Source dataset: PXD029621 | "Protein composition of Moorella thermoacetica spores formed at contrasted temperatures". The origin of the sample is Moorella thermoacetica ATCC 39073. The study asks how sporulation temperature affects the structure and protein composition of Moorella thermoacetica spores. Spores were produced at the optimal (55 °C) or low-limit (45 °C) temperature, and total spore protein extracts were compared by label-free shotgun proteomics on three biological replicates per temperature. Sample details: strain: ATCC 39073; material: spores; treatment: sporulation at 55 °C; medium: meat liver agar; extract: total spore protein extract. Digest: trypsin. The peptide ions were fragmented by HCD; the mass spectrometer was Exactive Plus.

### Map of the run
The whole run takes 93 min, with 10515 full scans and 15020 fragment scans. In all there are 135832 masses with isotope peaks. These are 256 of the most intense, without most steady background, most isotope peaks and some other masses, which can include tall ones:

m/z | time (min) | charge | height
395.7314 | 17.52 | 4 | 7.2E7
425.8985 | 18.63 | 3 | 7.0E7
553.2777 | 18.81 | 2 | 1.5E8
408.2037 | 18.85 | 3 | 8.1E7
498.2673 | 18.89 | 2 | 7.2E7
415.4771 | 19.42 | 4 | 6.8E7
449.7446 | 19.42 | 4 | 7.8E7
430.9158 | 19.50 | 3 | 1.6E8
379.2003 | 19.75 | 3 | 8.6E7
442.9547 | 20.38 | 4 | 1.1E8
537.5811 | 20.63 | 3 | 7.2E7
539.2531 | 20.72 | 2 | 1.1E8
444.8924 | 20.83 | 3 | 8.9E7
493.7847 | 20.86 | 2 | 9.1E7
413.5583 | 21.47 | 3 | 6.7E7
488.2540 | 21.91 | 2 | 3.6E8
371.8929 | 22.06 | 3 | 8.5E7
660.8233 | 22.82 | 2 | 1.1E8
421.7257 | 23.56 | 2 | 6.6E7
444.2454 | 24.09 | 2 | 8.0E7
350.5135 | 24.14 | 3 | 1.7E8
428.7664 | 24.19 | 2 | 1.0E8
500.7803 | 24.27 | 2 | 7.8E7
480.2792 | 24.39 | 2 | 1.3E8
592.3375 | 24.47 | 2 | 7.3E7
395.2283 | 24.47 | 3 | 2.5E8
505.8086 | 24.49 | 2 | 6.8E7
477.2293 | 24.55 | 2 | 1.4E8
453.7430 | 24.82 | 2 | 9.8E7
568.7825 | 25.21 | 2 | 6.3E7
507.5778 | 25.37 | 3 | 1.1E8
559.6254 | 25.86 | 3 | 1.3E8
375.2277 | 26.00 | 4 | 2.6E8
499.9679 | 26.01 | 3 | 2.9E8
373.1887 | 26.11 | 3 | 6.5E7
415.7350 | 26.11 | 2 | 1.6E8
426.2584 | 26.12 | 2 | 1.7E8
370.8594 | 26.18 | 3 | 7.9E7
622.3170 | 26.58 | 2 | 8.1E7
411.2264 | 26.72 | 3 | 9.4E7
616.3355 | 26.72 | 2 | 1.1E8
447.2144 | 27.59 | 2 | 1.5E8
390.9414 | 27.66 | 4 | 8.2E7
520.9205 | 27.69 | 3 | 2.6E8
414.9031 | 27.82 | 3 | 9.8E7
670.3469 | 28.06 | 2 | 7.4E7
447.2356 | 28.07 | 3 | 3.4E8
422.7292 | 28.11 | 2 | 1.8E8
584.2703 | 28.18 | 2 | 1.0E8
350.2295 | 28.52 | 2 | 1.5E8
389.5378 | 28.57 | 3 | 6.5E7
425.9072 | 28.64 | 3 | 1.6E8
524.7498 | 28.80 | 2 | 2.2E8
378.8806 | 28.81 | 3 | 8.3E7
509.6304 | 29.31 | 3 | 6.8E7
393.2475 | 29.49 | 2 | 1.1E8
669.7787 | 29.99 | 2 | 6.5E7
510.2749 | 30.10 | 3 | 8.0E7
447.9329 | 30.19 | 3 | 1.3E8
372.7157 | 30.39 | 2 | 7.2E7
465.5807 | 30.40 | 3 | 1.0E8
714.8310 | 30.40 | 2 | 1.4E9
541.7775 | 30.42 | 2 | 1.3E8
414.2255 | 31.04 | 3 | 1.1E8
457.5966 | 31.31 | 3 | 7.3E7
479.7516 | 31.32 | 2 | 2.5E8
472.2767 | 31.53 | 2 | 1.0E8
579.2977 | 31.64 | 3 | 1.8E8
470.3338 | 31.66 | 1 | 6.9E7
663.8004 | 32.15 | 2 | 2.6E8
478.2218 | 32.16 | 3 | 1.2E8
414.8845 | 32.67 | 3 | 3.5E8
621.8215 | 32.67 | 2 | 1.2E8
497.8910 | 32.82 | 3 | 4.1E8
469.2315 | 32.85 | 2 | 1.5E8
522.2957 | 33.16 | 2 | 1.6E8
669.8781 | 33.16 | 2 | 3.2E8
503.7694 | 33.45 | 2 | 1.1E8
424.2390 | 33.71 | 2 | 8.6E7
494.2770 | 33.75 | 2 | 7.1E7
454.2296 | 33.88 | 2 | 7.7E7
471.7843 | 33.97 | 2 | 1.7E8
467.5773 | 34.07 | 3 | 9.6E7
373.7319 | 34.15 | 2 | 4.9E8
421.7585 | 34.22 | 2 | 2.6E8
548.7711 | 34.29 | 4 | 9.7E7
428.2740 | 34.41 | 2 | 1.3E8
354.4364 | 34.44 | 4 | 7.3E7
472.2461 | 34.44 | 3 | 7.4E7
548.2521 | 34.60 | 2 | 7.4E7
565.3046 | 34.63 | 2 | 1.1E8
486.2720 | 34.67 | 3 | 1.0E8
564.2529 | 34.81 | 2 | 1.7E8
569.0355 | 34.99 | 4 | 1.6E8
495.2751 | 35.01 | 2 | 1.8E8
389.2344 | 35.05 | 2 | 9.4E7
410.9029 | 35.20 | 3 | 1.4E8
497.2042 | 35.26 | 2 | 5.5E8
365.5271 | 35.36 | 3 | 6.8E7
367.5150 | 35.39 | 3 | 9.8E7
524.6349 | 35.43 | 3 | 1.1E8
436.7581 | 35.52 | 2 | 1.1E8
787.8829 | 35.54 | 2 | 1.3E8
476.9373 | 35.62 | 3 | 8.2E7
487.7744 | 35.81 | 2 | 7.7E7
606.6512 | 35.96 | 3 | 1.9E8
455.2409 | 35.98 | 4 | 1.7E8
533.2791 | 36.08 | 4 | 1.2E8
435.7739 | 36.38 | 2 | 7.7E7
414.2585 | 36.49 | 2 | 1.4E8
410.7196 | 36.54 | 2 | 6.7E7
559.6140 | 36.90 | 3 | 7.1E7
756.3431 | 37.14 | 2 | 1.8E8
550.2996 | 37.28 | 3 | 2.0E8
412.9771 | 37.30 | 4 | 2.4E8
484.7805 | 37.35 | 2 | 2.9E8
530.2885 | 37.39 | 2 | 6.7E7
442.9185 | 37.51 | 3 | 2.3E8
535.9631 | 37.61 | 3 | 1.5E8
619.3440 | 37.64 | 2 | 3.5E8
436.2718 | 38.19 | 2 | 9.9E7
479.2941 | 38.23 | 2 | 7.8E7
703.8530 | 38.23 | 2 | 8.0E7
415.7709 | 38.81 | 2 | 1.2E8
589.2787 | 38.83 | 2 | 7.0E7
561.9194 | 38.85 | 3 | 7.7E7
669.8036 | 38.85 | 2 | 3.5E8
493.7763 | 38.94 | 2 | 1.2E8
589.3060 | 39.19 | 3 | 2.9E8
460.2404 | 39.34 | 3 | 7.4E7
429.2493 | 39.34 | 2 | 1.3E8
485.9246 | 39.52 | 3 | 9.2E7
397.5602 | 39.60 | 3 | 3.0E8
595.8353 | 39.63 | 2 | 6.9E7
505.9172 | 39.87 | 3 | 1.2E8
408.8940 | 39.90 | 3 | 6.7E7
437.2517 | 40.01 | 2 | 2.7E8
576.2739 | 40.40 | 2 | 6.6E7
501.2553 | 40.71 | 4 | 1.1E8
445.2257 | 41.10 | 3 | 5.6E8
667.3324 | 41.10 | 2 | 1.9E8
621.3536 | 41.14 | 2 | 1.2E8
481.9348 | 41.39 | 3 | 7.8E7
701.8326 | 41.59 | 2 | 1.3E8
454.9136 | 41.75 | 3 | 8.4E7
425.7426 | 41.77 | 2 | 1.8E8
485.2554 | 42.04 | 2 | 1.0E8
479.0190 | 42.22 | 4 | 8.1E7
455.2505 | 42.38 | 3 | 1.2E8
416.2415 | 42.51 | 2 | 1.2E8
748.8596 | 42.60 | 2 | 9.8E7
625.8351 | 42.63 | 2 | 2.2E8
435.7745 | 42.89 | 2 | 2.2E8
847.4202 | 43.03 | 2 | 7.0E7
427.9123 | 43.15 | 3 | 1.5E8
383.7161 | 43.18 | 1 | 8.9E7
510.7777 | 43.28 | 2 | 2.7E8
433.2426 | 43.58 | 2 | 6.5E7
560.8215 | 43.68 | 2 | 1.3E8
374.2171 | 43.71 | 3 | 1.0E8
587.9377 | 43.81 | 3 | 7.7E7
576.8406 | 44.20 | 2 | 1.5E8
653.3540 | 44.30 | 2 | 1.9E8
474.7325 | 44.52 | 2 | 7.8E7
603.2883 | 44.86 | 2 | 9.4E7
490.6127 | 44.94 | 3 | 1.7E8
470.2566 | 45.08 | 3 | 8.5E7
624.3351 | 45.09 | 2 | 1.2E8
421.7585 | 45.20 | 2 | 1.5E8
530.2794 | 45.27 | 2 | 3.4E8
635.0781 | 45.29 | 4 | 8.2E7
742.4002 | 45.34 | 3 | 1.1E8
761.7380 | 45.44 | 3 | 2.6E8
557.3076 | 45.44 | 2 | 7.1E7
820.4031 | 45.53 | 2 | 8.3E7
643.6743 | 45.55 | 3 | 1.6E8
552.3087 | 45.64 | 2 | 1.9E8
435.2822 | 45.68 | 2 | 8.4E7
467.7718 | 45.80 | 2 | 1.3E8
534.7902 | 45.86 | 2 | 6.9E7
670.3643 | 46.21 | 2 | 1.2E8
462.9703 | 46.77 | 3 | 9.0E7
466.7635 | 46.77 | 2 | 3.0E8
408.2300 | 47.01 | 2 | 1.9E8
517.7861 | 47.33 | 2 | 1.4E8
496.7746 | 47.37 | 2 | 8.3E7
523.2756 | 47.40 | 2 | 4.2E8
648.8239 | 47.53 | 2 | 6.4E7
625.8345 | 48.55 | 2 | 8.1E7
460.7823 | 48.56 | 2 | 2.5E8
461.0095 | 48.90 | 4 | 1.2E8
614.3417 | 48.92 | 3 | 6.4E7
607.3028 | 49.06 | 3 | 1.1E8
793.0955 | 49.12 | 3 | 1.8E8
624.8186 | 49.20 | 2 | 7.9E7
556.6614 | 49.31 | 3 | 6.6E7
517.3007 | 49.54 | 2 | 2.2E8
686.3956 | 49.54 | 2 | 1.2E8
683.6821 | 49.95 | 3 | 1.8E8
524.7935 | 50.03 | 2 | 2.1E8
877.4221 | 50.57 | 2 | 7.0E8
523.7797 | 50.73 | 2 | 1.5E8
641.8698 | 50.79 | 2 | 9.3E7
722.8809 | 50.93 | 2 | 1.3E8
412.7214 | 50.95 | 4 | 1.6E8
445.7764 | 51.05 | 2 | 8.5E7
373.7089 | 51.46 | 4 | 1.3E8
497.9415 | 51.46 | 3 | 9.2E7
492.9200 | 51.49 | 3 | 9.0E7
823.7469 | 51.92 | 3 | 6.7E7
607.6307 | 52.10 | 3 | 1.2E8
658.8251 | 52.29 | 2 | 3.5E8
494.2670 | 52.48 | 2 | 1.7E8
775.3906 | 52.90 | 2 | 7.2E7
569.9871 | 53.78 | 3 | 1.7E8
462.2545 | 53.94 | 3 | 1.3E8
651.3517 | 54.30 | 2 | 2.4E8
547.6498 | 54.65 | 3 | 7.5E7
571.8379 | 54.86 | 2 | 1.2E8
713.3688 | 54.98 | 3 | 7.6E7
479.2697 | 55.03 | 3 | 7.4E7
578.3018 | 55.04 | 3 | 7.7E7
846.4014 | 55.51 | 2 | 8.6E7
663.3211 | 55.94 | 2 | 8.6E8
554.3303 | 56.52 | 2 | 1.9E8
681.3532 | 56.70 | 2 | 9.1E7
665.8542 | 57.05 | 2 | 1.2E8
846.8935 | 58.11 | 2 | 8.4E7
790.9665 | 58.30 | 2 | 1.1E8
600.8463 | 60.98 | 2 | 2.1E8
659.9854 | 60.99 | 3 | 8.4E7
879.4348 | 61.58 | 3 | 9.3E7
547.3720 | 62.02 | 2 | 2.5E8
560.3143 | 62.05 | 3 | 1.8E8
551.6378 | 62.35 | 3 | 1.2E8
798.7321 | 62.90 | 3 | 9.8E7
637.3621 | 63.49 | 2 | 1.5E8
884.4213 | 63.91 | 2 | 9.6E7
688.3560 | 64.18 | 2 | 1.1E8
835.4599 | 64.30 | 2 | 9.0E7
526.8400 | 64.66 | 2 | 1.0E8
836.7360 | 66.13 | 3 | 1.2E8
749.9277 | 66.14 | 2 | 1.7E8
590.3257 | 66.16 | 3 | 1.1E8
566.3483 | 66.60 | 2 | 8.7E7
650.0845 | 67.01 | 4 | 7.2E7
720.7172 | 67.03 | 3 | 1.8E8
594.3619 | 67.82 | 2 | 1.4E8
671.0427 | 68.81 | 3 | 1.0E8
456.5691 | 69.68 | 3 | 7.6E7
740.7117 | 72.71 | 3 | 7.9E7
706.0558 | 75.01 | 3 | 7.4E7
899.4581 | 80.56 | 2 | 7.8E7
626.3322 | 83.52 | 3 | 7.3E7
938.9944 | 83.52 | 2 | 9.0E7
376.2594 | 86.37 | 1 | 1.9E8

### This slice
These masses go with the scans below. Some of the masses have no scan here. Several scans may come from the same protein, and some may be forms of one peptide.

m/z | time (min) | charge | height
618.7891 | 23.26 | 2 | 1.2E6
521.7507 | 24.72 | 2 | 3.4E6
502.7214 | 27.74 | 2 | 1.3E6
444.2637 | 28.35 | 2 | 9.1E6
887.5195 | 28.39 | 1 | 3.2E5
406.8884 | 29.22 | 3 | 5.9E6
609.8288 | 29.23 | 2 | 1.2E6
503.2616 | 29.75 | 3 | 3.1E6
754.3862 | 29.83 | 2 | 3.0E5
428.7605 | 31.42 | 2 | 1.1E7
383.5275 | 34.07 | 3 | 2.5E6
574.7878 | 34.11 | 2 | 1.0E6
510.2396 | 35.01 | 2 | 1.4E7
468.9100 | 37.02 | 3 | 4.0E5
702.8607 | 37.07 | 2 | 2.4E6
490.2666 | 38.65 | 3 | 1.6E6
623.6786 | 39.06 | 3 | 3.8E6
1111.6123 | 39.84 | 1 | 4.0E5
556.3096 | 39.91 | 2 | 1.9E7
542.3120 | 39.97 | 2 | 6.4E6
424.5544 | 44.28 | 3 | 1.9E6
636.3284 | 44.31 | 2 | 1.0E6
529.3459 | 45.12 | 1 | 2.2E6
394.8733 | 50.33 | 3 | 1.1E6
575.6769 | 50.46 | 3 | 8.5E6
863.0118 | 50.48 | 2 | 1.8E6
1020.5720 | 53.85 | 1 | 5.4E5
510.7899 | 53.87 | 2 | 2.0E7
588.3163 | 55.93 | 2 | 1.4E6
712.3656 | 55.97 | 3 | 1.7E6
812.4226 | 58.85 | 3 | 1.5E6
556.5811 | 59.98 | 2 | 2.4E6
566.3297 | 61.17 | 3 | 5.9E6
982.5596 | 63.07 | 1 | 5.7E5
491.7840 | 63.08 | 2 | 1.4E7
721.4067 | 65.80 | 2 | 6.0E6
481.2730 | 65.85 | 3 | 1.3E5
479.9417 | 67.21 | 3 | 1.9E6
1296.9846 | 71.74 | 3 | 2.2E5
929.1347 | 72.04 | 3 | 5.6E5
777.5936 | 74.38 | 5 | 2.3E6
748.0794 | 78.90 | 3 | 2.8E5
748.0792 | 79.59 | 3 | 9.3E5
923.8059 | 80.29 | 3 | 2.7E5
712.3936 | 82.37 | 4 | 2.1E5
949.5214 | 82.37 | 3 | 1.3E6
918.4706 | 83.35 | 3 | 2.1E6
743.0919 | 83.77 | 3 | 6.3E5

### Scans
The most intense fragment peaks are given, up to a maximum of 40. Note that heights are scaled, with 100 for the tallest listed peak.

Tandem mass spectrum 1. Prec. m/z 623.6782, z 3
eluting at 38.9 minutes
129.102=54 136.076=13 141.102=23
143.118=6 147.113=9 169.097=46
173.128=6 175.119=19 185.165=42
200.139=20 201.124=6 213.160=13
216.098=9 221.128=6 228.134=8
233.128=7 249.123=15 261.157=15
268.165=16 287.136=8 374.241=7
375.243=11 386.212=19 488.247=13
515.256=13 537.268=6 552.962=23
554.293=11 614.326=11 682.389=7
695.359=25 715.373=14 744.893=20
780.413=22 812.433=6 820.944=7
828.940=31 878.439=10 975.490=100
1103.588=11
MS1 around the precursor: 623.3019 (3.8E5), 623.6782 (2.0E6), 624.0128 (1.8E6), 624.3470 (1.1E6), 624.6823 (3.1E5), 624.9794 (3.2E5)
Top hit: LVPAVTNAKPYTVEGGPR
Estimated probability: 0.99
Competing matches: n/a
Assigned peaks: y1 (175.12), y4 (386.21), y5 (515.26), y6 (614.33), y7 (715.37), y8 (878.44), y9 (975.49), y9(2+) (488.25), y10 (1103.59), y13(2+) (695.36), y14(2+) (744.89), y15(2+) (780.41), y16(2+) (828.94), y16(3+) (552.96), b2 (213.16), a2 (185.17), int(PA-28) (141.10), int(PA) (169.10), int(VT-28) (173.13), int(AK) (200.14), int(VT) (201.12), int(TN) (216.10), int(VPA) (268.17), int(TNA) (287.14), int(PAVTNA) (554.29), Imm-Y (136.08)

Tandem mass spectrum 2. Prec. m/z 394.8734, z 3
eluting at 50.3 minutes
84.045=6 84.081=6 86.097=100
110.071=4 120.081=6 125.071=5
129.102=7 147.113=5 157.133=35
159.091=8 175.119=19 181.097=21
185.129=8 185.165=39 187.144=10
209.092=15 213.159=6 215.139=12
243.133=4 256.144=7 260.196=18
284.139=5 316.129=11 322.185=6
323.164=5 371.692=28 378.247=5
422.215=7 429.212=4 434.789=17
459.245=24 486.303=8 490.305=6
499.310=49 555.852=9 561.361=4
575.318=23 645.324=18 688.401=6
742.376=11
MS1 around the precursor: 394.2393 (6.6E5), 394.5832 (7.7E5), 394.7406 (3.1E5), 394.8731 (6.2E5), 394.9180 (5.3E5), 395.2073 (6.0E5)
Top hit: EPLTPWHFR
Estimated probability: 0.99
Competing matches: n/a
Assigned peaks: y1 (175.12), y2 (322.19), y3 (459.25), y4 (645.32), y4(2+) (323.16), y5 (742.38), y5(2+) (371.69), y6(2+) (422.22), b2-18 (209.09), int(LT-28) (187.14), int(LT) (215.14), int(PW-28) (256.14), int(PW) (284.14), Imm-E-18 (84.05), Imm-L/I (86.10), Imm-H (110.07), Imm-F (120.08), Imm-W (159.09)

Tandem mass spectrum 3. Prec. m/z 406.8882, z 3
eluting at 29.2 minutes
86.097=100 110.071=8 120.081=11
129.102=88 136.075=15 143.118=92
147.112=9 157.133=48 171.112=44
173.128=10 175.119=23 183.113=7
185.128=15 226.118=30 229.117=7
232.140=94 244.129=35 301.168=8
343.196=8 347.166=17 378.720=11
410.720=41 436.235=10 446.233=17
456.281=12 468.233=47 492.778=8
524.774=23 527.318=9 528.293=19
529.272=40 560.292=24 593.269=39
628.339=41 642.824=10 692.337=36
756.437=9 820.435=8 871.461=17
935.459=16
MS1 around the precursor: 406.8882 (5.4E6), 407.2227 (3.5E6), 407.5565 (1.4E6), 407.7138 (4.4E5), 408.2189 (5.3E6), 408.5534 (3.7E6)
Top hit: VAIDKVM(ox)VDGR
Estimated probability: 0.99
Competing matches: n/a
Assigned peaks: y1 (175.12), y2 (232.14), y3 (347.17), y4 (446.23), y5 (593.27), y6 (692.34), y7 (820.44), y7(2+) (410.72), y8 (935.46), y8(2+) (468.23), y9(2+) (524.77), y10(2+) (560.29), b2 (171.11), b5 (527.32), y5-64 (529.27), y6-64 (628.34), y7-64 (756.44), y7-64(2+) (378.72), y8-64 (871.46), y8-64(2+) (436.24), y9-64(2+) (492.78), y10-64(2+) (528.29), a2 (143.12), int(AI-28) (157.13), int(AI) (185.13), int(ID) (229.12), int(DK) (244.13), int(DKV) (343.20), int(IDKV) (456.28), Imm-L/I (86.10)

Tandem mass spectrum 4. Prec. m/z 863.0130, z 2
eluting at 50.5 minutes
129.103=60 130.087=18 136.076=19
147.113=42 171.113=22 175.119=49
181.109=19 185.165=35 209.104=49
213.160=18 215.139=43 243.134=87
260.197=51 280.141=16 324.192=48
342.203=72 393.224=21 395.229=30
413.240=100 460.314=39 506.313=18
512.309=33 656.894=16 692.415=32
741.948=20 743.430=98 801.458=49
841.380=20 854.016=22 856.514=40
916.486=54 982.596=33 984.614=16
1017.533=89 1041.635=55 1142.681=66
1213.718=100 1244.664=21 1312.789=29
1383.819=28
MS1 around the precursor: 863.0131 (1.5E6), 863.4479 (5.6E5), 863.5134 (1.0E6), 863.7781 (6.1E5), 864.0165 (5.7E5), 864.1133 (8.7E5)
Top hit: ELVAVATGKLPADTVIK
Estimated probability: 0.99
Competing matches: n/a
Assigned peaks: y1 (147.11), y2 (260.20), y4 (460.31), y7 (743.43), y8 (856.51), y9 (984.61), y10 (1041.64), y11 (1142.68), y12 (1213.72), y13 (1312.79), y13(2+) (656.89), y14 (1383.82), y14(2+) (692.42), y15(2+) (741.95), b2 (243.13), b3 (342.20), b4 (413.24), b5 (512.31), b10 (982.60), y1-18 (129.10), y1-17 (130.09), b3-18 (324.19), b4-18 (395.23), a2 (215.14), int(VA) (171.11), int(LV-28) (185.17), int(LV) (213.16)
Likely co-fragmented peptide: HAALLKDYVDAM(ox)NLTDNQTAIVR (3+), giving y1 (175.12), b2 (209.10), b3 (280.14), b4 (393.22), y7 (801.46), y8 (916.49), y9 (1017.53), y11 (1244.66)

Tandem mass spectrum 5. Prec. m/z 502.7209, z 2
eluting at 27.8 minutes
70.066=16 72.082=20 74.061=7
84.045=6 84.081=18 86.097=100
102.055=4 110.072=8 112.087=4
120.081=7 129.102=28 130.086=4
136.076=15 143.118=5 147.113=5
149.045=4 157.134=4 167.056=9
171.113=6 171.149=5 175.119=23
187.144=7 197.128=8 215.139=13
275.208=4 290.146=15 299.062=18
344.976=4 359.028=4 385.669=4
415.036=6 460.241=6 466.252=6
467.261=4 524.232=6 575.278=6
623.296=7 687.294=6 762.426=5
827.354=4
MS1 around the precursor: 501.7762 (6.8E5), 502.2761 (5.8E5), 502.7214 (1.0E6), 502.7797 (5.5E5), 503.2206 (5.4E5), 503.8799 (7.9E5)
Top hit: LGM(ox)YAM(ox)MR
Estimated probability: 0.50
Competing matches: LGM(ox)YAMM(ox)R (confidence 0.50)
Same sequence; the site is what is uncertain.
Assigned peaks for the first candidate: y1 (175.12), y4 (524.23), y5 (687.29), b2 (171.11), y5-64 (623.30), y7-64 (827.35), a2 (143.12), Imm-L/I (86.10), Imm-R-17 (112.09), Imm-Y (136.08)

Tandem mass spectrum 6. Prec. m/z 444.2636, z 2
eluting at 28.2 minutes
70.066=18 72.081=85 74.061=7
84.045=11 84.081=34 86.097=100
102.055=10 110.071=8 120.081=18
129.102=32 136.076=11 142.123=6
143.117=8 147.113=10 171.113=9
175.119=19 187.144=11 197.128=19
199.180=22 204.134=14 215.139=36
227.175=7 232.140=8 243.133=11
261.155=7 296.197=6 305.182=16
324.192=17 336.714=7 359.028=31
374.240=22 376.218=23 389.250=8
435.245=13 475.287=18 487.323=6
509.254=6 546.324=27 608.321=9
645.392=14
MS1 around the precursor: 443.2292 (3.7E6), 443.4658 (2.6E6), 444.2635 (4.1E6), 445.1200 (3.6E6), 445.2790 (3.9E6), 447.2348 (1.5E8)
Compared with scan 4, the neutral mass is about 837.50 Da lighter. The peaks in common include scan 4's b2 and y1. Moved by the same mass: scan 4's y10 to 204.13 (y2 here), y11 to 305.18 (y3 here), y12 to 376.22 (y4 here), y13 to 475.29 (y5 here), y14 to 546.32 (y6 here).
Top hit: ELVAVATGK
Estimated probability: 0.99
Competing matches: n/a
Assigned peaks: y1 (147.11), y2 (204.13), y3 (305.18), y4 (376.22), y5 (475.29), y6 (546.32), y7 (645.39), b2 (243.13), y1-18 (129.10), b3-18 (324.19), a1 (102.06), a2 (215.14), int(VA-28) (143.12), int(VA) (171.11), Imm-V (72.08), Imm-T (74.06), Imm-E-18 (84.05), Imm-K-17 (84.08), Imm-L/I (86.10)

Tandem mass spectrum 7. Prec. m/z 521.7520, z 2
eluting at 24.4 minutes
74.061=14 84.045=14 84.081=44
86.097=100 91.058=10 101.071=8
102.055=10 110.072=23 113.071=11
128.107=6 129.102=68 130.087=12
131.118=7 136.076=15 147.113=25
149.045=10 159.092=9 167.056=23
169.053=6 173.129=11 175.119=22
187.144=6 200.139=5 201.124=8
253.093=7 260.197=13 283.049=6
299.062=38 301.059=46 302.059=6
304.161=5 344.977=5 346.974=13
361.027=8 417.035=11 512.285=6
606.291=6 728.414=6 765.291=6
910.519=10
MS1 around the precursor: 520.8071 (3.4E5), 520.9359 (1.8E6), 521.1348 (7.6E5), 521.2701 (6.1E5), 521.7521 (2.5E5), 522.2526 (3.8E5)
Top hit: EGSAWHDIK
Estimated probability: 0.90
Competing matches: n/a
Assigned peaks: y1 (147.11), y2 (260.20), y4 (512.29), y1-18 (129.10), y1-17 (130.09), b7-18 (765.29), a1 (102.06), Imm-E-18 (84.05), Imm-K-17 (84.08), Imm-L/I (86.10), Imm-H (110.07), Imm-W (159.09)

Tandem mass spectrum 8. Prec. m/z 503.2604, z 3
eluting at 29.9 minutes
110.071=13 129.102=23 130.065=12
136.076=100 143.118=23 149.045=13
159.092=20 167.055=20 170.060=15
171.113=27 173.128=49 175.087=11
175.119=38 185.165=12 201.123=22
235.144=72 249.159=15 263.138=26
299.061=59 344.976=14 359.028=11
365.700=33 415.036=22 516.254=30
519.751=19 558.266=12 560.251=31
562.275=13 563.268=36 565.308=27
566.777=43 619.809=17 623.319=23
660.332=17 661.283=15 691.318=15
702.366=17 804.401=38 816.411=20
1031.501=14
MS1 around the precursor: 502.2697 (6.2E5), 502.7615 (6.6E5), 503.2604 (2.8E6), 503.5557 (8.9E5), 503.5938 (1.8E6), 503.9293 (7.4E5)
Top hit: VYITSQNHGYAVR
Estimated probability: 0.99
Competing matches: n/a
Assigned peaks: y1 (175.12), y5 (565.31), y6 (702.37), y7 (816.41), y9 (1031.50), y9(2+) (516.25), y10(2+) (566.78), y11(2+) (623.32), b2 (263.14), y10-17(2+) (558.27), a2 (235.14), int(AV-28) (143.12), int(AV) (171.11), Imm-H (110.07), Imm-Y (136.08)

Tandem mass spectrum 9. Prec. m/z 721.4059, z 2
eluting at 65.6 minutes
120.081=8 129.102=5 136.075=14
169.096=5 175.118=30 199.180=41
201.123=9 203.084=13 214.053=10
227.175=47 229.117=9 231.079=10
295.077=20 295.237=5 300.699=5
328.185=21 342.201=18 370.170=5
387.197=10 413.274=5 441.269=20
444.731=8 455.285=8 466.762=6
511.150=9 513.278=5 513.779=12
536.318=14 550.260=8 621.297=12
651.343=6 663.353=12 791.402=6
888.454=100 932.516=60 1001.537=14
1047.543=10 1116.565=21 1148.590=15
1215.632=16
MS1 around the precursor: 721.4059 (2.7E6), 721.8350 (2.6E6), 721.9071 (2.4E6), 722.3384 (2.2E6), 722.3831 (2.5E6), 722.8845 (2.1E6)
Top hit: LLVDLPAVAYPDR
Estimated probability: 0.99
Competing matches: n/a
Assigned peaks: y1 (175.12), y3 (387.20), y4 (550.26), y5 (621.30), y7 (791.40), y8 (888.45), y8(2+) (444.73), y9 (1001.54), y10 (1116.57), y11 (1215.63), b2 (227.18), b4 (441.27), y3-17 (370.17), a2 (199.18), a4 (413.27), int(PA) (169.10), int(DL-28) (201.12), int(DL) (229.12), int(LVD) (328.19), Imm-Y (136.08)
Likely co-fragmented peptide: M(ox)M(ox)TDPIADFLTR (2+), giving b2 (295.08), b4 (511.15), y4 (536.32), y5 (651.34), y8 (932.52), y9 (1047.54), y10 (1148.59)

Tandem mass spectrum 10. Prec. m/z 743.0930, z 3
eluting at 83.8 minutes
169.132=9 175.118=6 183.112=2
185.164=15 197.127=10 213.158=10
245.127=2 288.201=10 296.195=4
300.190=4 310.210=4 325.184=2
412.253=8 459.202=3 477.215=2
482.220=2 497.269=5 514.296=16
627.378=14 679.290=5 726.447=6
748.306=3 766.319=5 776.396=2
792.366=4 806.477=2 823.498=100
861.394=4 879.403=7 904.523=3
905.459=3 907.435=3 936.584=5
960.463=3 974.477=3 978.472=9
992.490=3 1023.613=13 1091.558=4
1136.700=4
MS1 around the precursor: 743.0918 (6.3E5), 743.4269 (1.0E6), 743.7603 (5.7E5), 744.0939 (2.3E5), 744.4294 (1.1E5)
Top hit: LVSPFMTMALLSLPVLPELR
Estimated probability: 0.99
Competing matches: n/a
Assigned peaks: y1 (175.12), y2 (288.20), y4 (514.30), y5 (627.38), y6 (726.45), y7 (823.50), y7(2+) (412.25), y8 (936.58), y9 (1023.61), y10 (1136.70), b2 (213.16), b3 (300.19), b7 (776.40), b8 (907.44), b9 (978.47), b10 (1091.56), y4-17 (497.27), y7-17 (806.48), b9-18 (960.46), a2 (185.16), int(PV-28) (169.13), int(PV) (197.13), int(PF) (245.13), int(LPV) (310.21), int(PFMT) (477.22), int(PFMTMA) (679.29)

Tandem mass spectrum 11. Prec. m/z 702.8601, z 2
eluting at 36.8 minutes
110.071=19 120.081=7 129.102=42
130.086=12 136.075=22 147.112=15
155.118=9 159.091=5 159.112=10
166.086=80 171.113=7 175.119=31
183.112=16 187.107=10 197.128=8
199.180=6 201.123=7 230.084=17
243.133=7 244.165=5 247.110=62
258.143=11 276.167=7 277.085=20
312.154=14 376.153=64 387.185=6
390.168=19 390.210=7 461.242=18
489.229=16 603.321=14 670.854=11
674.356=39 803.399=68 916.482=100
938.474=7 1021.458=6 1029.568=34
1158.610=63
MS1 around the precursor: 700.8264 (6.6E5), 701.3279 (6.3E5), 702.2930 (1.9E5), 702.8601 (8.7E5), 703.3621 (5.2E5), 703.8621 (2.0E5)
Top hit: VM(ox)EIIEANVNTR
Estimated probability: 0.99
Competing matches: n/a
Assigned peaks: y1 (175.12), y2 (276.17), y3 (390.21), y5 (603.32), y6 (674.36), y7 (803.40), y8 (916.48), y9 (1029.57), y10 (1158.61), b2 (247.11), b3 (376.15), b2-64 (183.11), b3-64 (312.15), int(EI) (243.13), int(M(ox)E) (277.09), int(M(ox)EI) (390.17)

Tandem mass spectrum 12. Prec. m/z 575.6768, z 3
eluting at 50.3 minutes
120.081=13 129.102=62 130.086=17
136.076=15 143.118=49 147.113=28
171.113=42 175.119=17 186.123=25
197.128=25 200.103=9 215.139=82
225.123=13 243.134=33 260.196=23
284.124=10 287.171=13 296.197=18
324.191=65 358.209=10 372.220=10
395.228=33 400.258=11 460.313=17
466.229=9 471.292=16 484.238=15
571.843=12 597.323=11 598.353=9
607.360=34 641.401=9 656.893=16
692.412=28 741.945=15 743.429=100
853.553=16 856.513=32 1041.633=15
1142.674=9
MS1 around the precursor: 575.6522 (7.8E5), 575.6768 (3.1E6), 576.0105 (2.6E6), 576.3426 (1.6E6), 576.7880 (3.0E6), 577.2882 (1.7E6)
The same neutral mass as scan 4, in a different charge state and at about the same time. Recurring here: that scan's y4, y7, y8, y10, y11, y13(2+), y14(2+) and y15(2+).
Top hit: ELVAVATGKLPADTVIK
Estimated probability: 0.99
Competing matches: n/a
Assigned peaks: y1 (147.11), y2 (260.20), y4 (460.31), y7 (743.43), y7(2+) (372.22), y8 (856.51), y10 (1041.63), y11 (1142.67), y11(2+) (571.84), y12(2+) (607.36), y13(2+) (656.89), y14(2+) (692.41), y15(2+) (741.95), b2 (243.13), y1-18 (129.10), y1-17 (130.09), y12-18(2+) (598.35), b2-18 (225.12), b3-18 (324.19), b4-18 (395.23), a2 (215.14), int(VA-28) (143.12), int(VA) (171.11), int(GK) (186.12), int(PAD) (284.12), int(TGK) (287.17), int(ATGK) (358.21), int(TGKL) (400.26), int(PADTV) (484.24), int(PADTVI) (597.32)

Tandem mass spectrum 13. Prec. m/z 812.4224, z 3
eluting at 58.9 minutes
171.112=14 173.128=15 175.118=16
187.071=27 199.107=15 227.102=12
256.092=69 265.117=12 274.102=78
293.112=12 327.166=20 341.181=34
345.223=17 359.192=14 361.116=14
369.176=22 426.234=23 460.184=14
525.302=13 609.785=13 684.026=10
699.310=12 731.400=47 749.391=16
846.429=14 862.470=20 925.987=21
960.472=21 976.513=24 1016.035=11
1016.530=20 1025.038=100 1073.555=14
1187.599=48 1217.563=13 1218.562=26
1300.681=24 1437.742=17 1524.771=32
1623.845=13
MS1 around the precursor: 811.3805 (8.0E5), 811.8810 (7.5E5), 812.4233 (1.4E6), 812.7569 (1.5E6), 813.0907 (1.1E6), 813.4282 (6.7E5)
Top hit: ADSLPTGAVVSHINLNDGTVEGLR
Estimated probability: 0.99
Competing matches: n/a
Assigned peaks: y1 (175.12), y3 (345.22), y7 (731.40), y8 (846.43), y9 (960.47), y10 (1073.56), y11 (1187.60), y12 (1300.68), y13 (1437.74), y14 (1524.77), y15 (1623.85), y18(2+) (925.99), y19(2+) (976.51), y20(2+) (1025.04), b2 (187.07), b3 (274.10), y20-18(2+) (1016.04), y20-17(2+) (1016.53), b3-18 (256.09), b4-18 (369.18), int(AV) (171.11), int(PT) (199.11), int(PTGA) (327.17), int(PTGAV) (426.23), int(PTGAVV) (525.30)

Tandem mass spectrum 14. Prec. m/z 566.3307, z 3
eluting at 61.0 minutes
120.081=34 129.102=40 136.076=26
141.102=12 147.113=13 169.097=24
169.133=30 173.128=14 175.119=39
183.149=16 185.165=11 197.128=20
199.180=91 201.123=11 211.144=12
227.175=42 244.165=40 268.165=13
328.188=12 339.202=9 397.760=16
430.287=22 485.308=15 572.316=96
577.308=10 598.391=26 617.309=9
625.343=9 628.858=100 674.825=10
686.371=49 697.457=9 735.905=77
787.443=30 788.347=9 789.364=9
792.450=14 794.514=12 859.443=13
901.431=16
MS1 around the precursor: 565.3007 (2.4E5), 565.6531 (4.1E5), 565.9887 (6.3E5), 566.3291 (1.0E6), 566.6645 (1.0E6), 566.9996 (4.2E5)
Compared with scan 9, the neutral mass is about 255.17 Da heavier. The peaks in common include that scan's b2 and y1. Shifted by that mass, divided by the ion's charge: scan 9's y8(2+) to 572.32 (y10(2+) here).
Top hit: LLVDLPAVAYPDRVR
Estimated probability: 0.99
Competing matches: n/a
Assigned peaks: y1 (175.12), y3 (430.29), y10(2+) (572.32), y11(2+) (628.86), y12(2+) (686.37), y13(2+) (735.91), y14(2+) (792.45), b2 (227.18), y5-17 (625.34), y7-17 (859.44), a2 (199.18), int(PA-28) (141.10), int(PA) (169.10), int(LP-28) (183.15), int(LP) (211.14), int(PAV) (268.17), int(LVD) (328.19), int(PAVA) (339.20), Imm-Y (136.08)

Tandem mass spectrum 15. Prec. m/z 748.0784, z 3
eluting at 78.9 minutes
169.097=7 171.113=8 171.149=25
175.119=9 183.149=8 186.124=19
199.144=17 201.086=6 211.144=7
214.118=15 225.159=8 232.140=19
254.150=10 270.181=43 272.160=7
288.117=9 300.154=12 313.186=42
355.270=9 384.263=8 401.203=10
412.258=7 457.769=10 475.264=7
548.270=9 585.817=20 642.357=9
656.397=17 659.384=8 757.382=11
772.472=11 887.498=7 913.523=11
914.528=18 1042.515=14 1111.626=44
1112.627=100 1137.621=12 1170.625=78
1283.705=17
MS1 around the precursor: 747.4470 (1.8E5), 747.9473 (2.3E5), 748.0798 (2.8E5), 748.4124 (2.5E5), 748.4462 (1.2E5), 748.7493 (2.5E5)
Top hit: VVNVFTGEILPWDIAIKN(deam)GR
Estimated probability: 0.99
Competing matches: n/a
Assigned peaks: y1 (175.12), y2 (232.14), y4 (475.26), y6 (659.38), y7 (772.47), y8 (887.50), y10 (1170.63), y10(2+) (585.82), y11 (1283.71), y11(2+) (642.36), b2 (199.14), b3 (313.19), b4 (412.26), a2 (171.15), a4 (384.26), int(TGE) (288.12), int(GEI) (300.15), int(TGEI) (401.20)

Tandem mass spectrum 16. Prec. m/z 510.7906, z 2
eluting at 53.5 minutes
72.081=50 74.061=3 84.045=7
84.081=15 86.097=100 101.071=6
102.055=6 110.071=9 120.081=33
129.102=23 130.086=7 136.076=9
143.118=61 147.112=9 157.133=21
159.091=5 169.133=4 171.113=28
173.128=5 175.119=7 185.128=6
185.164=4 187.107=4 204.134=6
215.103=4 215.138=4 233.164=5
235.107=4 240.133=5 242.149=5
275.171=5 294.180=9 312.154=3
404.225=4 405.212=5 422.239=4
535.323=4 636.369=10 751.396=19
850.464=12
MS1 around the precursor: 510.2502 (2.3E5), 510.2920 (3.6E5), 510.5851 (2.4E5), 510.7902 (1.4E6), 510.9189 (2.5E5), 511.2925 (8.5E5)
Top hit: GLVDTLQFK
Estimated probability: 0.99
Competing matches: n/a
Assigned peaks: y1 (147.11), y2 (294.18), y3 (422.24), y4 (535.32), y5 (636.37), y6 (751.40), y7 (850.46), b2 (171.11), y1-18 (129.10), y1-17 (130.09), y3-18 (404.23), y3-17 (405.21), a2 (143.12), int(VD-28) (187.11), int(VD) (215.10), int(TL) (215.14), int(LQ) (242.15), Imm-V (72.08), Imm-T (74.06), Imm-Q-17 (84.05), Imm-K-17 (84.08), Imm-L/I (86.10), Imm-Q (101.07), Imm-F (120.08)

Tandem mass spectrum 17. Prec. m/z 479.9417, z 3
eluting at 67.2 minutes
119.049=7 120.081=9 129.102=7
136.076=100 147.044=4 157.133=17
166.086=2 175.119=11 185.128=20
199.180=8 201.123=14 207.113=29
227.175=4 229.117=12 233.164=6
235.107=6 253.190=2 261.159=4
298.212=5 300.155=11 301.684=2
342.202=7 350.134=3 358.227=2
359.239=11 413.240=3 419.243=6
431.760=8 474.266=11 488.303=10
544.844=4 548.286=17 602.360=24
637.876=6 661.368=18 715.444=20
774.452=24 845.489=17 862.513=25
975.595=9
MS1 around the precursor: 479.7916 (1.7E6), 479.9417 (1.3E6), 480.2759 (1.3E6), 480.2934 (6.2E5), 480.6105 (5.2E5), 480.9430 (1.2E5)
Top hit: YADILFLKDLAR
Estimated probability: 0.99
Competing matches: n/a
Assigned peaks: y1 (175.12), y3 (359.24), y4 (474.27), y5 (602.36), y5(2+) (301.68), y6 (715.44), y6(2+) (358.23), y7 (862.51), y7(2+) (431.76), y8 (975.60), y8(2+) (488.30), y9(2+) (544.84), y11(2+) (637.88), b2 (235.11), b3 (350.13), y7-17 (845.49), a2 (207.11), int(IL-28) (199.18), int(DI-28) (201.12), int(IL) (227.18), int(DI) (229.12), int(LF-28) (233.16), int(LF) (261.16), int(ADI) (300.16), int(DIL) (342.20), int(ADIL) (413.24), Imm-F (120.08), Imm-Y (136.08)
Likely co-fragmented peptide: IALLEMIR (2+), giving b2 (185.13), b3 (298.21), y3 (419.24), y4 (548.29), y5 (661.37), y6 (774.45)

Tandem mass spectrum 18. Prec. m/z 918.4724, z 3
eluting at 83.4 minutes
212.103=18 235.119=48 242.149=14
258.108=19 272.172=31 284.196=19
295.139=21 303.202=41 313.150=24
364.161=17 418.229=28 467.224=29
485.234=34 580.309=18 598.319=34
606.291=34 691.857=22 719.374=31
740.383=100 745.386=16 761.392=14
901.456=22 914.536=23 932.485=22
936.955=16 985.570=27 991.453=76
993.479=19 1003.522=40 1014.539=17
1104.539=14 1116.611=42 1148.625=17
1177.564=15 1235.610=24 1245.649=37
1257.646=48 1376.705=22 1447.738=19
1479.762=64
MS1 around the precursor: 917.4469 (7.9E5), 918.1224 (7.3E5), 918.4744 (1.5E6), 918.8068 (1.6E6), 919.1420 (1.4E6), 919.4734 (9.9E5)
Top hit: AVLPGGTTAIFMDPHEIANVLGMDGVK
Estimated probability: 0.99
Competing matches: n/a
Assigned peaks: y3 (303.20), y4 (418.23), y6 (606.29), y7 (719.37), y9 (932.49), y10 (1003.52), y11 (1116.61), y12 (1245.65), y13(2+) (691.86), y14 (1479.76), y14(2+) (740.38), y17(2+) (936.96), y24(2+) (1235.61), b3 (284.20), y6-17(2+) (295.14), int(PGG) (212.10), int(PH) (235.12), int(PGGT) (313.15), int(PHE) (364.16), int(PGGTTA) (485.23)

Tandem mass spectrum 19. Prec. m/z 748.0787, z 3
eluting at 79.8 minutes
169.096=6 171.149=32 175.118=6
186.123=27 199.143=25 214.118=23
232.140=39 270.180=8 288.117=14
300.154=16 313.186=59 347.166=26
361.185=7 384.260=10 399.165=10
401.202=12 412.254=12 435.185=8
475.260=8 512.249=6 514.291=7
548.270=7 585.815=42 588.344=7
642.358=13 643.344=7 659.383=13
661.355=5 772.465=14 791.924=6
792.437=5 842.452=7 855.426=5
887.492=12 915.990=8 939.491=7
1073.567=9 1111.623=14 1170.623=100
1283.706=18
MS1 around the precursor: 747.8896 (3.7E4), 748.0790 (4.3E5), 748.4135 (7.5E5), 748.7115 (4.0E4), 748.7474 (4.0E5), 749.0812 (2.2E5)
Same precursor as scan 15. Shared peaks include scan 15's y4, y6, y7, y8, y10, y10(2+), y11 and y11(2+).
Top hit: VVNVFTGEILPWDIAIKN(deam)GR
Estimated probability: 0.99
Competing matches: n/a
Assigned peaks: y1 (175.12), y2 (232.14), y3 (347.17), y4 (475.26), y5 (588.34), y6 (659.38), y7 (772.47), y8 (887.49), y9 (1073.57), y10 (1170.62), y10(2+) (585.82), y11 (1283.71), y11(2+) (642.36), y14(2+) (791.92), y15(2+) (842.45), y16(2+) (915.99), b2 (199.14), b3 (313.19), b4 (412.25), b6-17 (643.34), a2 (171.15), a4 (384.26), int(VN-28) (186.12), int(VN) (214.12), int(TGE) (288.12), int(GEI) (300.15), int(NVF) (361.19), int(PWD) (399.17), int(TGEI) (401.20), int(FTGE) (435.19), int(LPWD) (512.25)

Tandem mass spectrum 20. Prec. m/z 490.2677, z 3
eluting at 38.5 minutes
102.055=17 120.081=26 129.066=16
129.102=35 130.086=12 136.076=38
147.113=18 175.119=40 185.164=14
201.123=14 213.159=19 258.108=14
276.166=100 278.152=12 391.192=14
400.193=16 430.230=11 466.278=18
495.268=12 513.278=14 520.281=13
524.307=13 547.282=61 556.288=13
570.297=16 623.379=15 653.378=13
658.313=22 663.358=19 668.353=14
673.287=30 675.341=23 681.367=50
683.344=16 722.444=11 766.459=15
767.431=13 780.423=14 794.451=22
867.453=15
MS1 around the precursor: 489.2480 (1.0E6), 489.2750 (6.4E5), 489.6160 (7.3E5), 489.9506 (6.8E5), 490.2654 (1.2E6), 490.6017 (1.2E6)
Top hit: ENRIPALQGVDTR
Estimated probability: 0.99
Competing matches: n/a
Assigned peaks: y1 (175.12), y2 (276.17), y3 (391.19), y5 (547.28), y6 (675.34), y8(2+) (430.23), b3 (400.19), b4 (513.28), b6 (681.37), b7 (794.45), y6-17 (658.31), b4-18 (495.27), b6-18 (663.36), a1 (102.06), a7 (766.46)

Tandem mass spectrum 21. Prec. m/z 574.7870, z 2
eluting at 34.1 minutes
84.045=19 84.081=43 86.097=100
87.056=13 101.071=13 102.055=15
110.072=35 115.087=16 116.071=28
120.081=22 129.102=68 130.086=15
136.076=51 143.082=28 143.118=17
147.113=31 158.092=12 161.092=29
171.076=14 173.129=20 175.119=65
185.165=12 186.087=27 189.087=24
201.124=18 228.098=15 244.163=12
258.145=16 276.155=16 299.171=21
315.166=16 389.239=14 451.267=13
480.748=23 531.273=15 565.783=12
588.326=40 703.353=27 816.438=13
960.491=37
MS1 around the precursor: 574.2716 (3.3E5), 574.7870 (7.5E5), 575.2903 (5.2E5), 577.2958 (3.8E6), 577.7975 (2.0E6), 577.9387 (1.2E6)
Top hit: STGSLDHYLR
Estimated probability: 0.99
Competing matches: n/a
Assigned peaks: y1 (175.12), y3 (451.27), y4 (588.33), y5 (703.35), y6 (816.44), y8 (960.49), y8(2+) (480.75), y9(2+) (531.27), b2 (189.09), y1-17 (158.09), b2-18 (171.08), b3-18 (228.10), a2 (161.09), precursor-18(2+) (565.78), int(SL-28) (173.13), int(SL) (201.12), int(GSL) (258.15), Imm-L/I (86.10), Imm-H (110.07), Imm-Y (136.08)

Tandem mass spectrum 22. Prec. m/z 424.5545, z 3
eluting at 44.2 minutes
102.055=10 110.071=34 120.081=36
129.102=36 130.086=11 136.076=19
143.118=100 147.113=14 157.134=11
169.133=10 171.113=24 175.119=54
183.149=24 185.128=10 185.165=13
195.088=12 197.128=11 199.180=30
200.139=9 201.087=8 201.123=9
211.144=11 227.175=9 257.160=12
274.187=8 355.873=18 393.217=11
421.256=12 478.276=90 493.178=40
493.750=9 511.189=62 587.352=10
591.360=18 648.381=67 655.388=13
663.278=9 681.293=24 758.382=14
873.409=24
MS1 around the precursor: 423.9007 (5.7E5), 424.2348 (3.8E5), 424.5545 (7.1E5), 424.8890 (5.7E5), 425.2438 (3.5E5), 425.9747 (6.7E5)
Top hit: HGGN(deam)GSIGLGFVR
Estimated probability: 0.90
Competing matches: n/a
Assigned peaks: y1 (175.12), y2 (274.19), y3 (421.26), y4 (478.28), y5 (591.36), y6 (648.38), b2 (195.09), b6 (511.19), b8 (681.29), y2-17 (257.16), b6-18 (493.18), b8-18 (663.28), int(IG-28) (143.12), int(IG) (171.11), int(SI) (201.12), Imm-H (110.07), Imm-F (120.08)

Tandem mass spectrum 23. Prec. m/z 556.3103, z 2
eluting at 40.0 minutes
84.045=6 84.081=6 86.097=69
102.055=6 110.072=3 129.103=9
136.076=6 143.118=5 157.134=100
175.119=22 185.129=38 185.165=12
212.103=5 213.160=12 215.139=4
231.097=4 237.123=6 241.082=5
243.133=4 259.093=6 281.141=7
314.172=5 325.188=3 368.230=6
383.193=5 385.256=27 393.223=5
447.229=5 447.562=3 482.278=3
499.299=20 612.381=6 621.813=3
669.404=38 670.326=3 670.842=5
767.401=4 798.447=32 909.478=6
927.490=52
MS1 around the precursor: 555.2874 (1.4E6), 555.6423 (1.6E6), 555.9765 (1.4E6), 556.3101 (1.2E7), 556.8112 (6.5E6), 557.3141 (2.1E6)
Top hit: AIEEGLNPIR
Estimated probability: 0.99
Competing matches: n/a
Assigned peaks: y1 (175.12), y3 (385.26), y4 (499.30), y5 (612.38), y6 (669.40), y7 (798.45), y8 (927.49), b2 (185.13), b3 (314.17), y3-17 (368.23), y8-18 (909.48), a2 (157.13), int(NP) (212.10), int(IE-28) (215.14), int(EE-28) (231.10), int(EE-18) (241.08), int(IE) (243.13), int(EE) (259.09), int(LNP) (325.19), Imm-E-18 (84.05), Imm-L/I (86.10), Imm-E (102.06)

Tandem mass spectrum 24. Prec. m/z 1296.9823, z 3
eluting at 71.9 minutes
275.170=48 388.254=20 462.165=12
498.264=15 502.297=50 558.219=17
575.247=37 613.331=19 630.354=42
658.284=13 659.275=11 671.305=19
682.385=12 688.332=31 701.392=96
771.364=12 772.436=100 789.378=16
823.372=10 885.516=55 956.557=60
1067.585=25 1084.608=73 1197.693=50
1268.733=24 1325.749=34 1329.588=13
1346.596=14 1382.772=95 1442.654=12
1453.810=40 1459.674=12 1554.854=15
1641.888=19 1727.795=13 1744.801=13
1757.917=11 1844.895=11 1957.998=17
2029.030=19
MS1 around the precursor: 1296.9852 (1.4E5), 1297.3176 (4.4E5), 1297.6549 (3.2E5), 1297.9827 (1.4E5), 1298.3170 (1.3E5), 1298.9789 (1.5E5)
Top hit: none found

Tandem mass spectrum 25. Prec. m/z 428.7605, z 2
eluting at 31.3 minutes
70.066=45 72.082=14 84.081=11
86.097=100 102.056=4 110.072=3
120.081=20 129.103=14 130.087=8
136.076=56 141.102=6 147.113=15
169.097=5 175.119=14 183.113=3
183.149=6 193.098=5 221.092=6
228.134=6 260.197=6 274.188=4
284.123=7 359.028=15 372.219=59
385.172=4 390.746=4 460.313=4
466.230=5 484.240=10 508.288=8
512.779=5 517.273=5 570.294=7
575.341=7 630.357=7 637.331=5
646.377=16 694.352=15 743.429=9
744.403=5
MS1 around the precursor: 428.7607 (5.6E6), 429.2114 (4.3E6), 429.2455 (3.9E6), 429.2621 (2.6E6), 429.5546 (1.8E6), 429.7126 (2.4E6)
Relative to scan 12, the neutral mass is about 868.50 Da lighter. The peaks in common include scan 12's y1, y2, y4, y7 and y7(2+).
Top hit: LPADTVIK
Estimated probability: 0.99
Competing matches: n/a
Assigned peaks: y1 (147.11), y2 (260.20), y4 (460.31), y5 (575.34), y6 (646.38), y7 (743.43), y7(2+) (372.22), y1-18 (129.10), y1-17 (130.09), a2 (183.15), int(PA-28) (141.10), int(PA) (169.10), int(PAD) (284.12), int(PADT) (385.17), int(PADTV) (484.24), Imm-P (70.07), Imm-V (72.08), Imm-K-17 (84.08), Imm-L/I (86.10)

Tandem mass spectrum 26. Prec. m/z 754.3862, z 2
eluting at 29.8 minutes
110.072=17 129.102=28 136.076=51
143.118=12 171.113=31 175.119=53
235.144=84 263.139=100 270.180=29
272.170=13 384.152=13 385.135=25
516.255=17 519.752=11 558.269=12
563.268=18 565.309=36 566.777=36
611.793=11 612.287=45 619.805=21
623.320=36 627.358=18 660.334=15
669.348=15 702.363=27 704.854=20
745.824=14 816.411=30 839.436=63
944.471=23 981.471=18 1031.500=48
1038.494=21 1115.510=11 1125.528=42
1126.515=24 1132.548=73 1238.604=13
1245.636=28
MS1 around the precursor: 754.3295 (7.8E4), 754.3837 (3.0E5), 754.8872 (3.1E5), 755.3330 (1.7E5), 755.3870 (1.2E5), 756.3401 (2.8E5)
Same neutral mass as scan 8, in a different charge state and at about the same time. The peaks in common include scan 8's y1, y5, y6, y7, y9, y9(2+), y10(2+) and y11(2+).
Top hit: VYITSQNHGYAVR
Estimated probability: 0.99
Competing matches: n/a
Assigned peaks: y1 (175.12), y5 (565.31), y6 (702.36), y7 (816.41), y8 (944.47), y9 (1031.50), y9(2+) (516.26), y10 (1132.55), y10(2+) (566.78), y11 (1245.64), y11(2+) (623.32), y12(2+) (704.85), b2 (263.14), y10-17(2+) (558.27), a2 (235.14), int(AV-28) (143.12), int(AV) (171.11), Imm-H (110.07), Imm-Y (136.08)

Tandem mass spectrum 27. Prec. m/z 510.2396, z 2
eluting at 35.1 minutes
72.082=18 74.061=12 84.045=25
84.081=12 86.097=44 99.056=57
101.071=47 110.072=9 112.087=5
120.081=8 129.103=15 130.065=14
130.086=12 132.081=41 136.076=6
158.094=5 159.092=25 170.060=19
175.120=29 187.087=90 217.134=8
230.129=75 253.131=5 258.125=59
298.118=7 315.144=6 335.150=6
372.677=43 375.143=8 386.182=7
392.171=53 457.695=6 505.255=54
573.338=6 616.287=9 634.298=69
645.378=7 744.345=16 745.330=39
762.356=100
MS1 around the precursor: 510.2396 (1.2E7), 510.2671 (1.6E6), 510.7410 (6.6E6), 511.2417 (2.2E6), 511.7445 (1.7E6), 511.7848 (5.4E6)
Top hit: AWQELGC(cam)R
Estimated probability: 0.99
Competing matches: n/a
Assigned peaks: y1 (175.12), y2 (335.15), y3 (392.17), y4 (505.26), y4(2+) (253.13), y5 (634.30), y6 (762.36), b2 (258.13), b3 (386.18), y1-17 (158.09), y3-17 (375.14), y5-18 (616.29), y6-18 (744.35), y6-17 (745.33), y6-18(2+) (372.68), a2 (230.13), int(WQ) (315.14), Imm-E-18 (84.05), Imm-L/I (86.10), Imm-Q (101.07), Imm-R-17 (112.09), Imm-W (159.09)

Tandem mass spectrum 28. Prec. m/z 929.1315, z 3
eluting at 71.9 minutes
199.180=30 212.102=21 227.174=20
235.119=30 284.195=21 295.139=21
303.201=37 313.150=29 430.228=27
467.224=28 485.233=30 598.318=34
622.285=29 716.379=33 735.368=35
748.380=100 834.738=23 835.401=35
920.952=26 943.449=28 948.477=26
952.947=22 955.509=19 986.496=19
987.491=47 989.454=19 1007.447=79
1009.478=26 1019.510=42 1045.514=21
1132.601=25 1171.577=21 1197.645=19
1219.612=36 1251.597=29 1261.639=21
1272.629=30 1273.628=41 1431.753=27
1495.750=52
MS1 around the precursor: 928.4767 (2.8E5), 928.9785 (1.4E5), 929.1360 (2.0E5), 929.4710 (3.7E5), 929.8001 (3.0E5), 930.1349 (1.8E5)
Relative to scan 18, the neutral mass is about 31.98 Da heavier. Shared peaks include scan 18's b3 and y3. Moved by the same mass, divided by the ion's charge: that scan's y17(2+) to 952.95, y24(2+) to 1251.60.
Top hit: AVLPGGTTAIFM(ox)DPHEIANVLGM(ox)DGVK
Estimated probability: 0.90
Competing matches: n/a
Assigned peaks: y3 (303.20), y6 (622.29), y7 (735.37), y9 (948.48), y10 (1019.51), y11 (1132.60), y12 (1261.64), y14 (1495.75), y14(2+) (748.38), y17(2+) (952.95), y18(2+) (1009.48), y24(2+) (1251.60), y24(3+) (834.74), b3 (284.20), y12-64 (1197.65), y14-64 (1431.75), y14-64(2+) (716.38), b13-18 (1272.63), int(PGG) (212.10), int(PGGT) (313.15), int(PGGTTA) (485.23), b13-18 M+1 (1273.63)

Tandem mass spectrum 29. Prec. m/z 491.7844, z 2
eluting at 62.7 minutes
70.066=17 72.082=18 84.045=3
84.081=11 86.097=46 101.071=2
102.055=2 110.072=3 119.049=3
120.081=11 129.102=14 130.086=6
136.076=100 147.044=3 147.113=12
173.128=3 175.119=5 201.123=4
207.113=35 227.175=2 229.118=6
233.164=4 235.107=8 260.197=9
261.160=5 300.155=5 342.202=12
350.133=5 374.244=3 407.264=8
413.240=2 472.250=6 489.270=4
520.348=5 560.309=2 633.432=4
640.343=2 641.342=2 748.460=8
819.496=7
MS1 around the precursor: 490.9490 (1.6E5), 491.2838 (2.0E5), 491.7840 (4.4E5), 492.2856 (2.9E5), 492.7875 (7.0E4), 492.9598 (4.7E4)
Compared with scan 17, this peptide measures about 455.25 Da lighter. The peaks in common include that scan's b2 and b3. Moved by the same mass: scan 17's y5 to 147.11 (y1 here), y6 to 260.20 (y2 here), y7 to 407.26 (y3 here), y8 to 520.35 (y4 here).
Top hit: YADILFLK
Estimated probability: 0.99
Competing matches: n/a
Assigned peaks: y1 (147.11), y2 (260.20), y3 (407.26), y4 (520.35), y5 (633.43), y6 (748.46), y7 (819.50), b2 (235.11), b3 (350.13), y1-18 (129.10), y1-17 (130.09), a2 (207.11), int(DI-28) (201.12), int(IL) (227.18), int(DI) (229.12), int(LF-28) (233.16), int(LF) (261.16), int(ADI) (300.16), int(DIL) (342.20), int(ILF) (374.24), int(ADIL) (413.24), int(DILF) (489.27), Imm-K-17 (84.08), Imm-L/I (86.10), Imm-F (120.08), Imm-Y (136.08)

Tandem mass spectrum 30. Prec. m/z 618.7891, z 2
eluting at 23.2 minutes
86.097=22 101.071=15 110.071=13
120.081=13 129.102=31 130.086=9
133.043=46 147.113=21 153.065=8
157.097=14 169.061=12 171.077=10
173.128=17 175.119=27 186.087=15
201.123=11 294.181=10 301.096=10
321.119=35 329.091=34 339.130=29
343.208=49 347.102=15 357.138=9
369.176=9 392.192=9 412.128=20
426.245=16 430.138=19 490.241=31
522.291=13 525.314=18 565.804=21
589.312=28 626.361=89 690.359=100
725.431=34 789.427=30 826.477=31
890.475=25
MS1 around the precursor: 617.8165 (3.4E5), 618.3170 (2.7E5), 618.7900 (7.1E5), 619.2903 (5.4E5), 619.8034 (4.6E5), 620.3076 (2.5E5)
Top hit: EGC(cam)TVTVM(ox)PAR
Estimated probability: 0.99
Competing matches: n/a
Assigned peaks: y1 (175.12), y3 (343.21), y4 (490.24), y5 (589.31), y6 (690.36), y7 (789.43), y8 (890.48), b3 (347.10), y4-64 (426.25), y5-64 (525.31), y6-64 (626.36), y7-64 (725.43), y8-64 (826.48), b2-18 (169.06), b3-18 (329.09), b4-18 (430.14), Imm-C(cam) (133.04)

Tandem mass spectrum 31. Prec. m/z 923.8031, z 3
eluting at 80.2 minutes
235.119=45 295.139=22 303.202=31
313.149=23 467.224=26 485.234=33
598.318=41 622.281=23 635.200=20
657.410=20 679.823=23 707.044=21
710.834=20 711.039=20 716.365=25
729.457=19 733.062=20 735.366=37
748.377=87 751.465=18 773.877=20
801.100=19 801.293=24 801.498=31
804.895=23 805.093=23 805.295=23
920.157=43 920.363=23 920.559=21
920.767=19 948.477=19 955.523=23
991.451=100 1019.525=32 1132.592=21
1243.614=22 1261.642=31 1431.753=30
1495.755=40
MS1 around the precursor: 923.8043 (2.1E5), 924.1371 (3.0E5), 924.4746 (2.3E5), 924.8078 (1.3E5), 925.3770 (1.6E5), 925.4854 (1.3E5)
Compared with scan 28, the neutral mass is about 15.99 Da lighter. The peaks in common include scan 28's y6, y7, y9, y10, y11, y12, y14 and y14(2+). Moved by the same mass, divided by the ion's charge: that scan's y24(2+) to 1243.61.
Top hit: AVLPGGTTAIFMDPHEIANVLGM(ox)DGVK
Estimated probability: 0.90
Competing matches: n/a
Assigned peaks: y3 (303.20), y6 (622.28), y7 (735.37), y9 (948.48), y10 (1019.53), y11 (1132.59), y12 (1261.64), y14 (1495.76), y14(2+) (748.38), y24(2+) (1243.61), y10-64 (955.52), y14-64 (1431.75), int(PGGT) (313.15), int(PGGTTA) (485.23)

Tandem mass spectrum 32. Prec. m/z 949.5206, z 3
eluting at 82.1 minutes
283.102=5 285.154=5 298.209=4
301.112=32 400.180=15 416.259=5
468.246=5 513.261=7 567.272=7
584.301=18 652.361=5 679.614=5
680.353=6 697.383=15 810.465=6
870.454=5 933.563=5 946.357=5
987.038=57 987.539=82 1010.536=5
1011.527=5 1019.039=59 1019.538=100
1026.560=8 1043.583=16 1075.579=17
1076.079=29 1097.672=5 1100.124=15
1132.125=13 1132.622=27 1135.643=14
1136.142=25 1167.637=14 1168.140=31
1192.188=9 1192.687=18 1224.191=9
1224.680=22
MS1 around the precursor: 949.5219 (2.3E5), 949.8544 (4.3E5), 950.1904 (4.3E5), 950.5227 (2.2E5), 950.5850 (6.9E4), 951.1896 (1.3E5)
Top hit: DGQVLALLPLPIAGLM(ox)SDRPVEEVAAR
Estimated probability: 0.90
Competing matches: n/a
Assigned peaks: y4 (416.26), y8 (870.45), y9 (1026.56), y19(2+) (1019.04), y20(2+) (1075.58), y21(2+) (1132.13), y22(2+) (1167.64), y23(2+) (1224.19), b3 (301.11), b4 (400.18), b5 (513.26), b6 (584.30), b7 (697.38), b8 (810.47), y19-64(2+) (987.04), y20-64(2+) (1043.58), y21-64(2+) (1100.12), y22-64(2+) (1135.64), y23-64(2+) (1192.19), b3-18 (283.10), b6-17 (567.27), b7-17 (680.35), int(GQV) (285.15), int(LAL) (298.21), y19-64(2+) M+1 (987.54), y19(2+) M+1 (1019.54), y20(2+) M+1 (1076.08), y21(2+) M+1 (1132.62), y22-64(2+) M+1 (1136.14), y22(2+) M+1 (1168.14), y23-64(2+) M+1 (1192.69)

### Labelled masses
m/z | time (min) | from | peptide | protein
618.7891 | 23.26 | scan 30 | EGC(cam)TVTVM(ox)PAR | carA
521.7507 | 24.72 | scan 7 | EGSAWHDIK | ade
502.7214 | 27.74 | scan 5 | LGM(ox)YAM(ox)MR (site uncertain) | ade
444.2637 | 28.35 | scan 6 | ELVAVATGK | ade
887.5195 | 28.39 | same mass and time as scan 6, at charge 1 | ELVAVATGK | ade
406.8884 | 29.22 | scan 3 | VAIDKVM(ox)VDGR | ade
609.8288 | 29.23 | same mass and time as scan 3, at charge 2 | VAIDKVM(ox)VDGR | ade
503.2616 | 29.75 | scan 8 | VYITSQNHGYAVR | carA
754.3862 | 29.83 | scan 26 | VYITSQNHGYAVR | carA
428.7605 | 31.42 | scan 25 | LPADTVIK | ade
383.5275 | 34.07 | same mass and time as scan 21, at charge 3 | STGSLDHYLR | carA
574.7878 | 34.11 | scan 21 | STGSLDHYLR | carA
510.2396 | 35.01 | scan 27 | AWQELGC(cam)R | ade
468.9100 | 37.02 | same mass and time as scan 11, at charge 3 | VM(ox)EIIEANVNTR | ade
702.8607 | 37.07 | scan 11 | VM(ox)EIIEANVNTR | ade
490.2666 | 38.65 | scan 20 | ENRIPALQGVDTR | carA
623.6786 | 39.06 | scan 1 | LVPAVTNAKPYTVEGGPR | carA
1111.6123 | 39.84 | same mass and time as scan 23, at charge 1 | AIEEGLNPIR | ade
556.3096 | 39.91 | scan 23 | AIEEGLNPIR | ade
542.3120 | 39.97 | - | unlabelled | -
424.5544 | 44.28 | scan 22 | HGGN(deam)GSIGLGFVR | ade
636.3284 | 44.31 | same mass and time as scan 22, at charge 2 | HGGN(deam)GSIGLGFVR | ade
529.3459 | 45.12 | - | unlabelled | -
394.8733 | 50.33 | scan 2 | EPLTPWHFR | ade
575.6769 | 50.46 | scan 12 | ELVAVATGKLPADTVIK | ade
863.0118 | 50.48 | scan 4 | ELVAVATGKLPADTVIK | ade
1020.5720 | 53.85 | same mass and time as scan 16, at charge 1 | GLVDTLQFK | ade
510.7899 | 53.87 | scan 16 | GLVDTLQFK | ade
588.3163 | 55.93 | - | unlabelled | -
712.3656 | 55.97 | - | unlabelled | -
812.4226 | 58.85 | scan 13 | ADSLPTGAVVSHINLNDGTVEGLR | carA
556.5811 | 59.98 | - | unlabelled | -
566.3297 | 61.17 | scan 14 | LLVDLPAVAYPDRVR | ade
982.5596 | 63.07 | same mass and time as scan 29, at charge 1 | YADILFLK | ade
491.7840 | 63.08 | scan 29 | YADILFLK | ade
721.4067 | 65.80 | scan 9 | LLVDLPAVAYPDR | ade
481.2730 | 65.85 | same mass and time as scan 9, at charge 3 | LLVDLPAVAYPDR | ade
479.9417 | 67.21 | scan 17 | YADILFLKDLAR | ade
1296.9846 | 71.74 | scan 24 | unlabelled | -
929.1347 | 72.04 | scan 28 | AVLPGGTTAIFM(ox)DPHEIANVLGM(ox)DGVK | ade
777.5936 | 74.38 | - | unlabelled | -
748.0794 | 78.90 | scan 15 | VVNVFTGEILPWDIAIKN(deam)GR | ade
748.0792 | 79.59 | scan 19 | VVNVFTGEILPWDIAIKN(deam)GR | ade
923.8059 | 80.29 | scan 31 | AVLPGGTTAIFMDPHEIANVLGM(ox)DGVK | ade
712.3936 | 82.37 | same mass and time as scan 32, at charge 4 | DGQVLALLPLPIAGLM(ox)SDRPVEEVAAR | ade
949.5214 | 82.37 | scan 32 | DGQVLALLPLPIAGLM(ox)SDRPVEEVAAR | ade
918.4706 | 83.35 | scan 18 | AVLPGGTTAIFMDPHEIANVLGMDGVK | ade
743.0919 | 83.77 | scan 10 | LVSPFMTMALLSLPVLPELR | ade

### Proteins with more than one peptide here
- Scans 1, 8, 13, 20, 21, 26 and 30: 6 peptides of Carbamoyl phosphate synthase small chain (carA, Q2RK41). These scans cover residues 94-116, 157-174, 194-204 and 286-322 of its 361 residues.
- Scans 2, 3, 4, 5, 6, 7, 9, 10, 11, 12, 14, 15, 16, 17, 18, 19, 22, 23, 25, 27, 28, 29, 31 and 32: 20 peptides of Adenine deaminase (ade, Q2RL95). These scans cover residues 14-30, 34-53, 102-128, 248-264, 305-314, 341-363, 371-385, 392-400, 414-425, 455-467, 516-542, 549-576 and 581-589 of its 596 residues.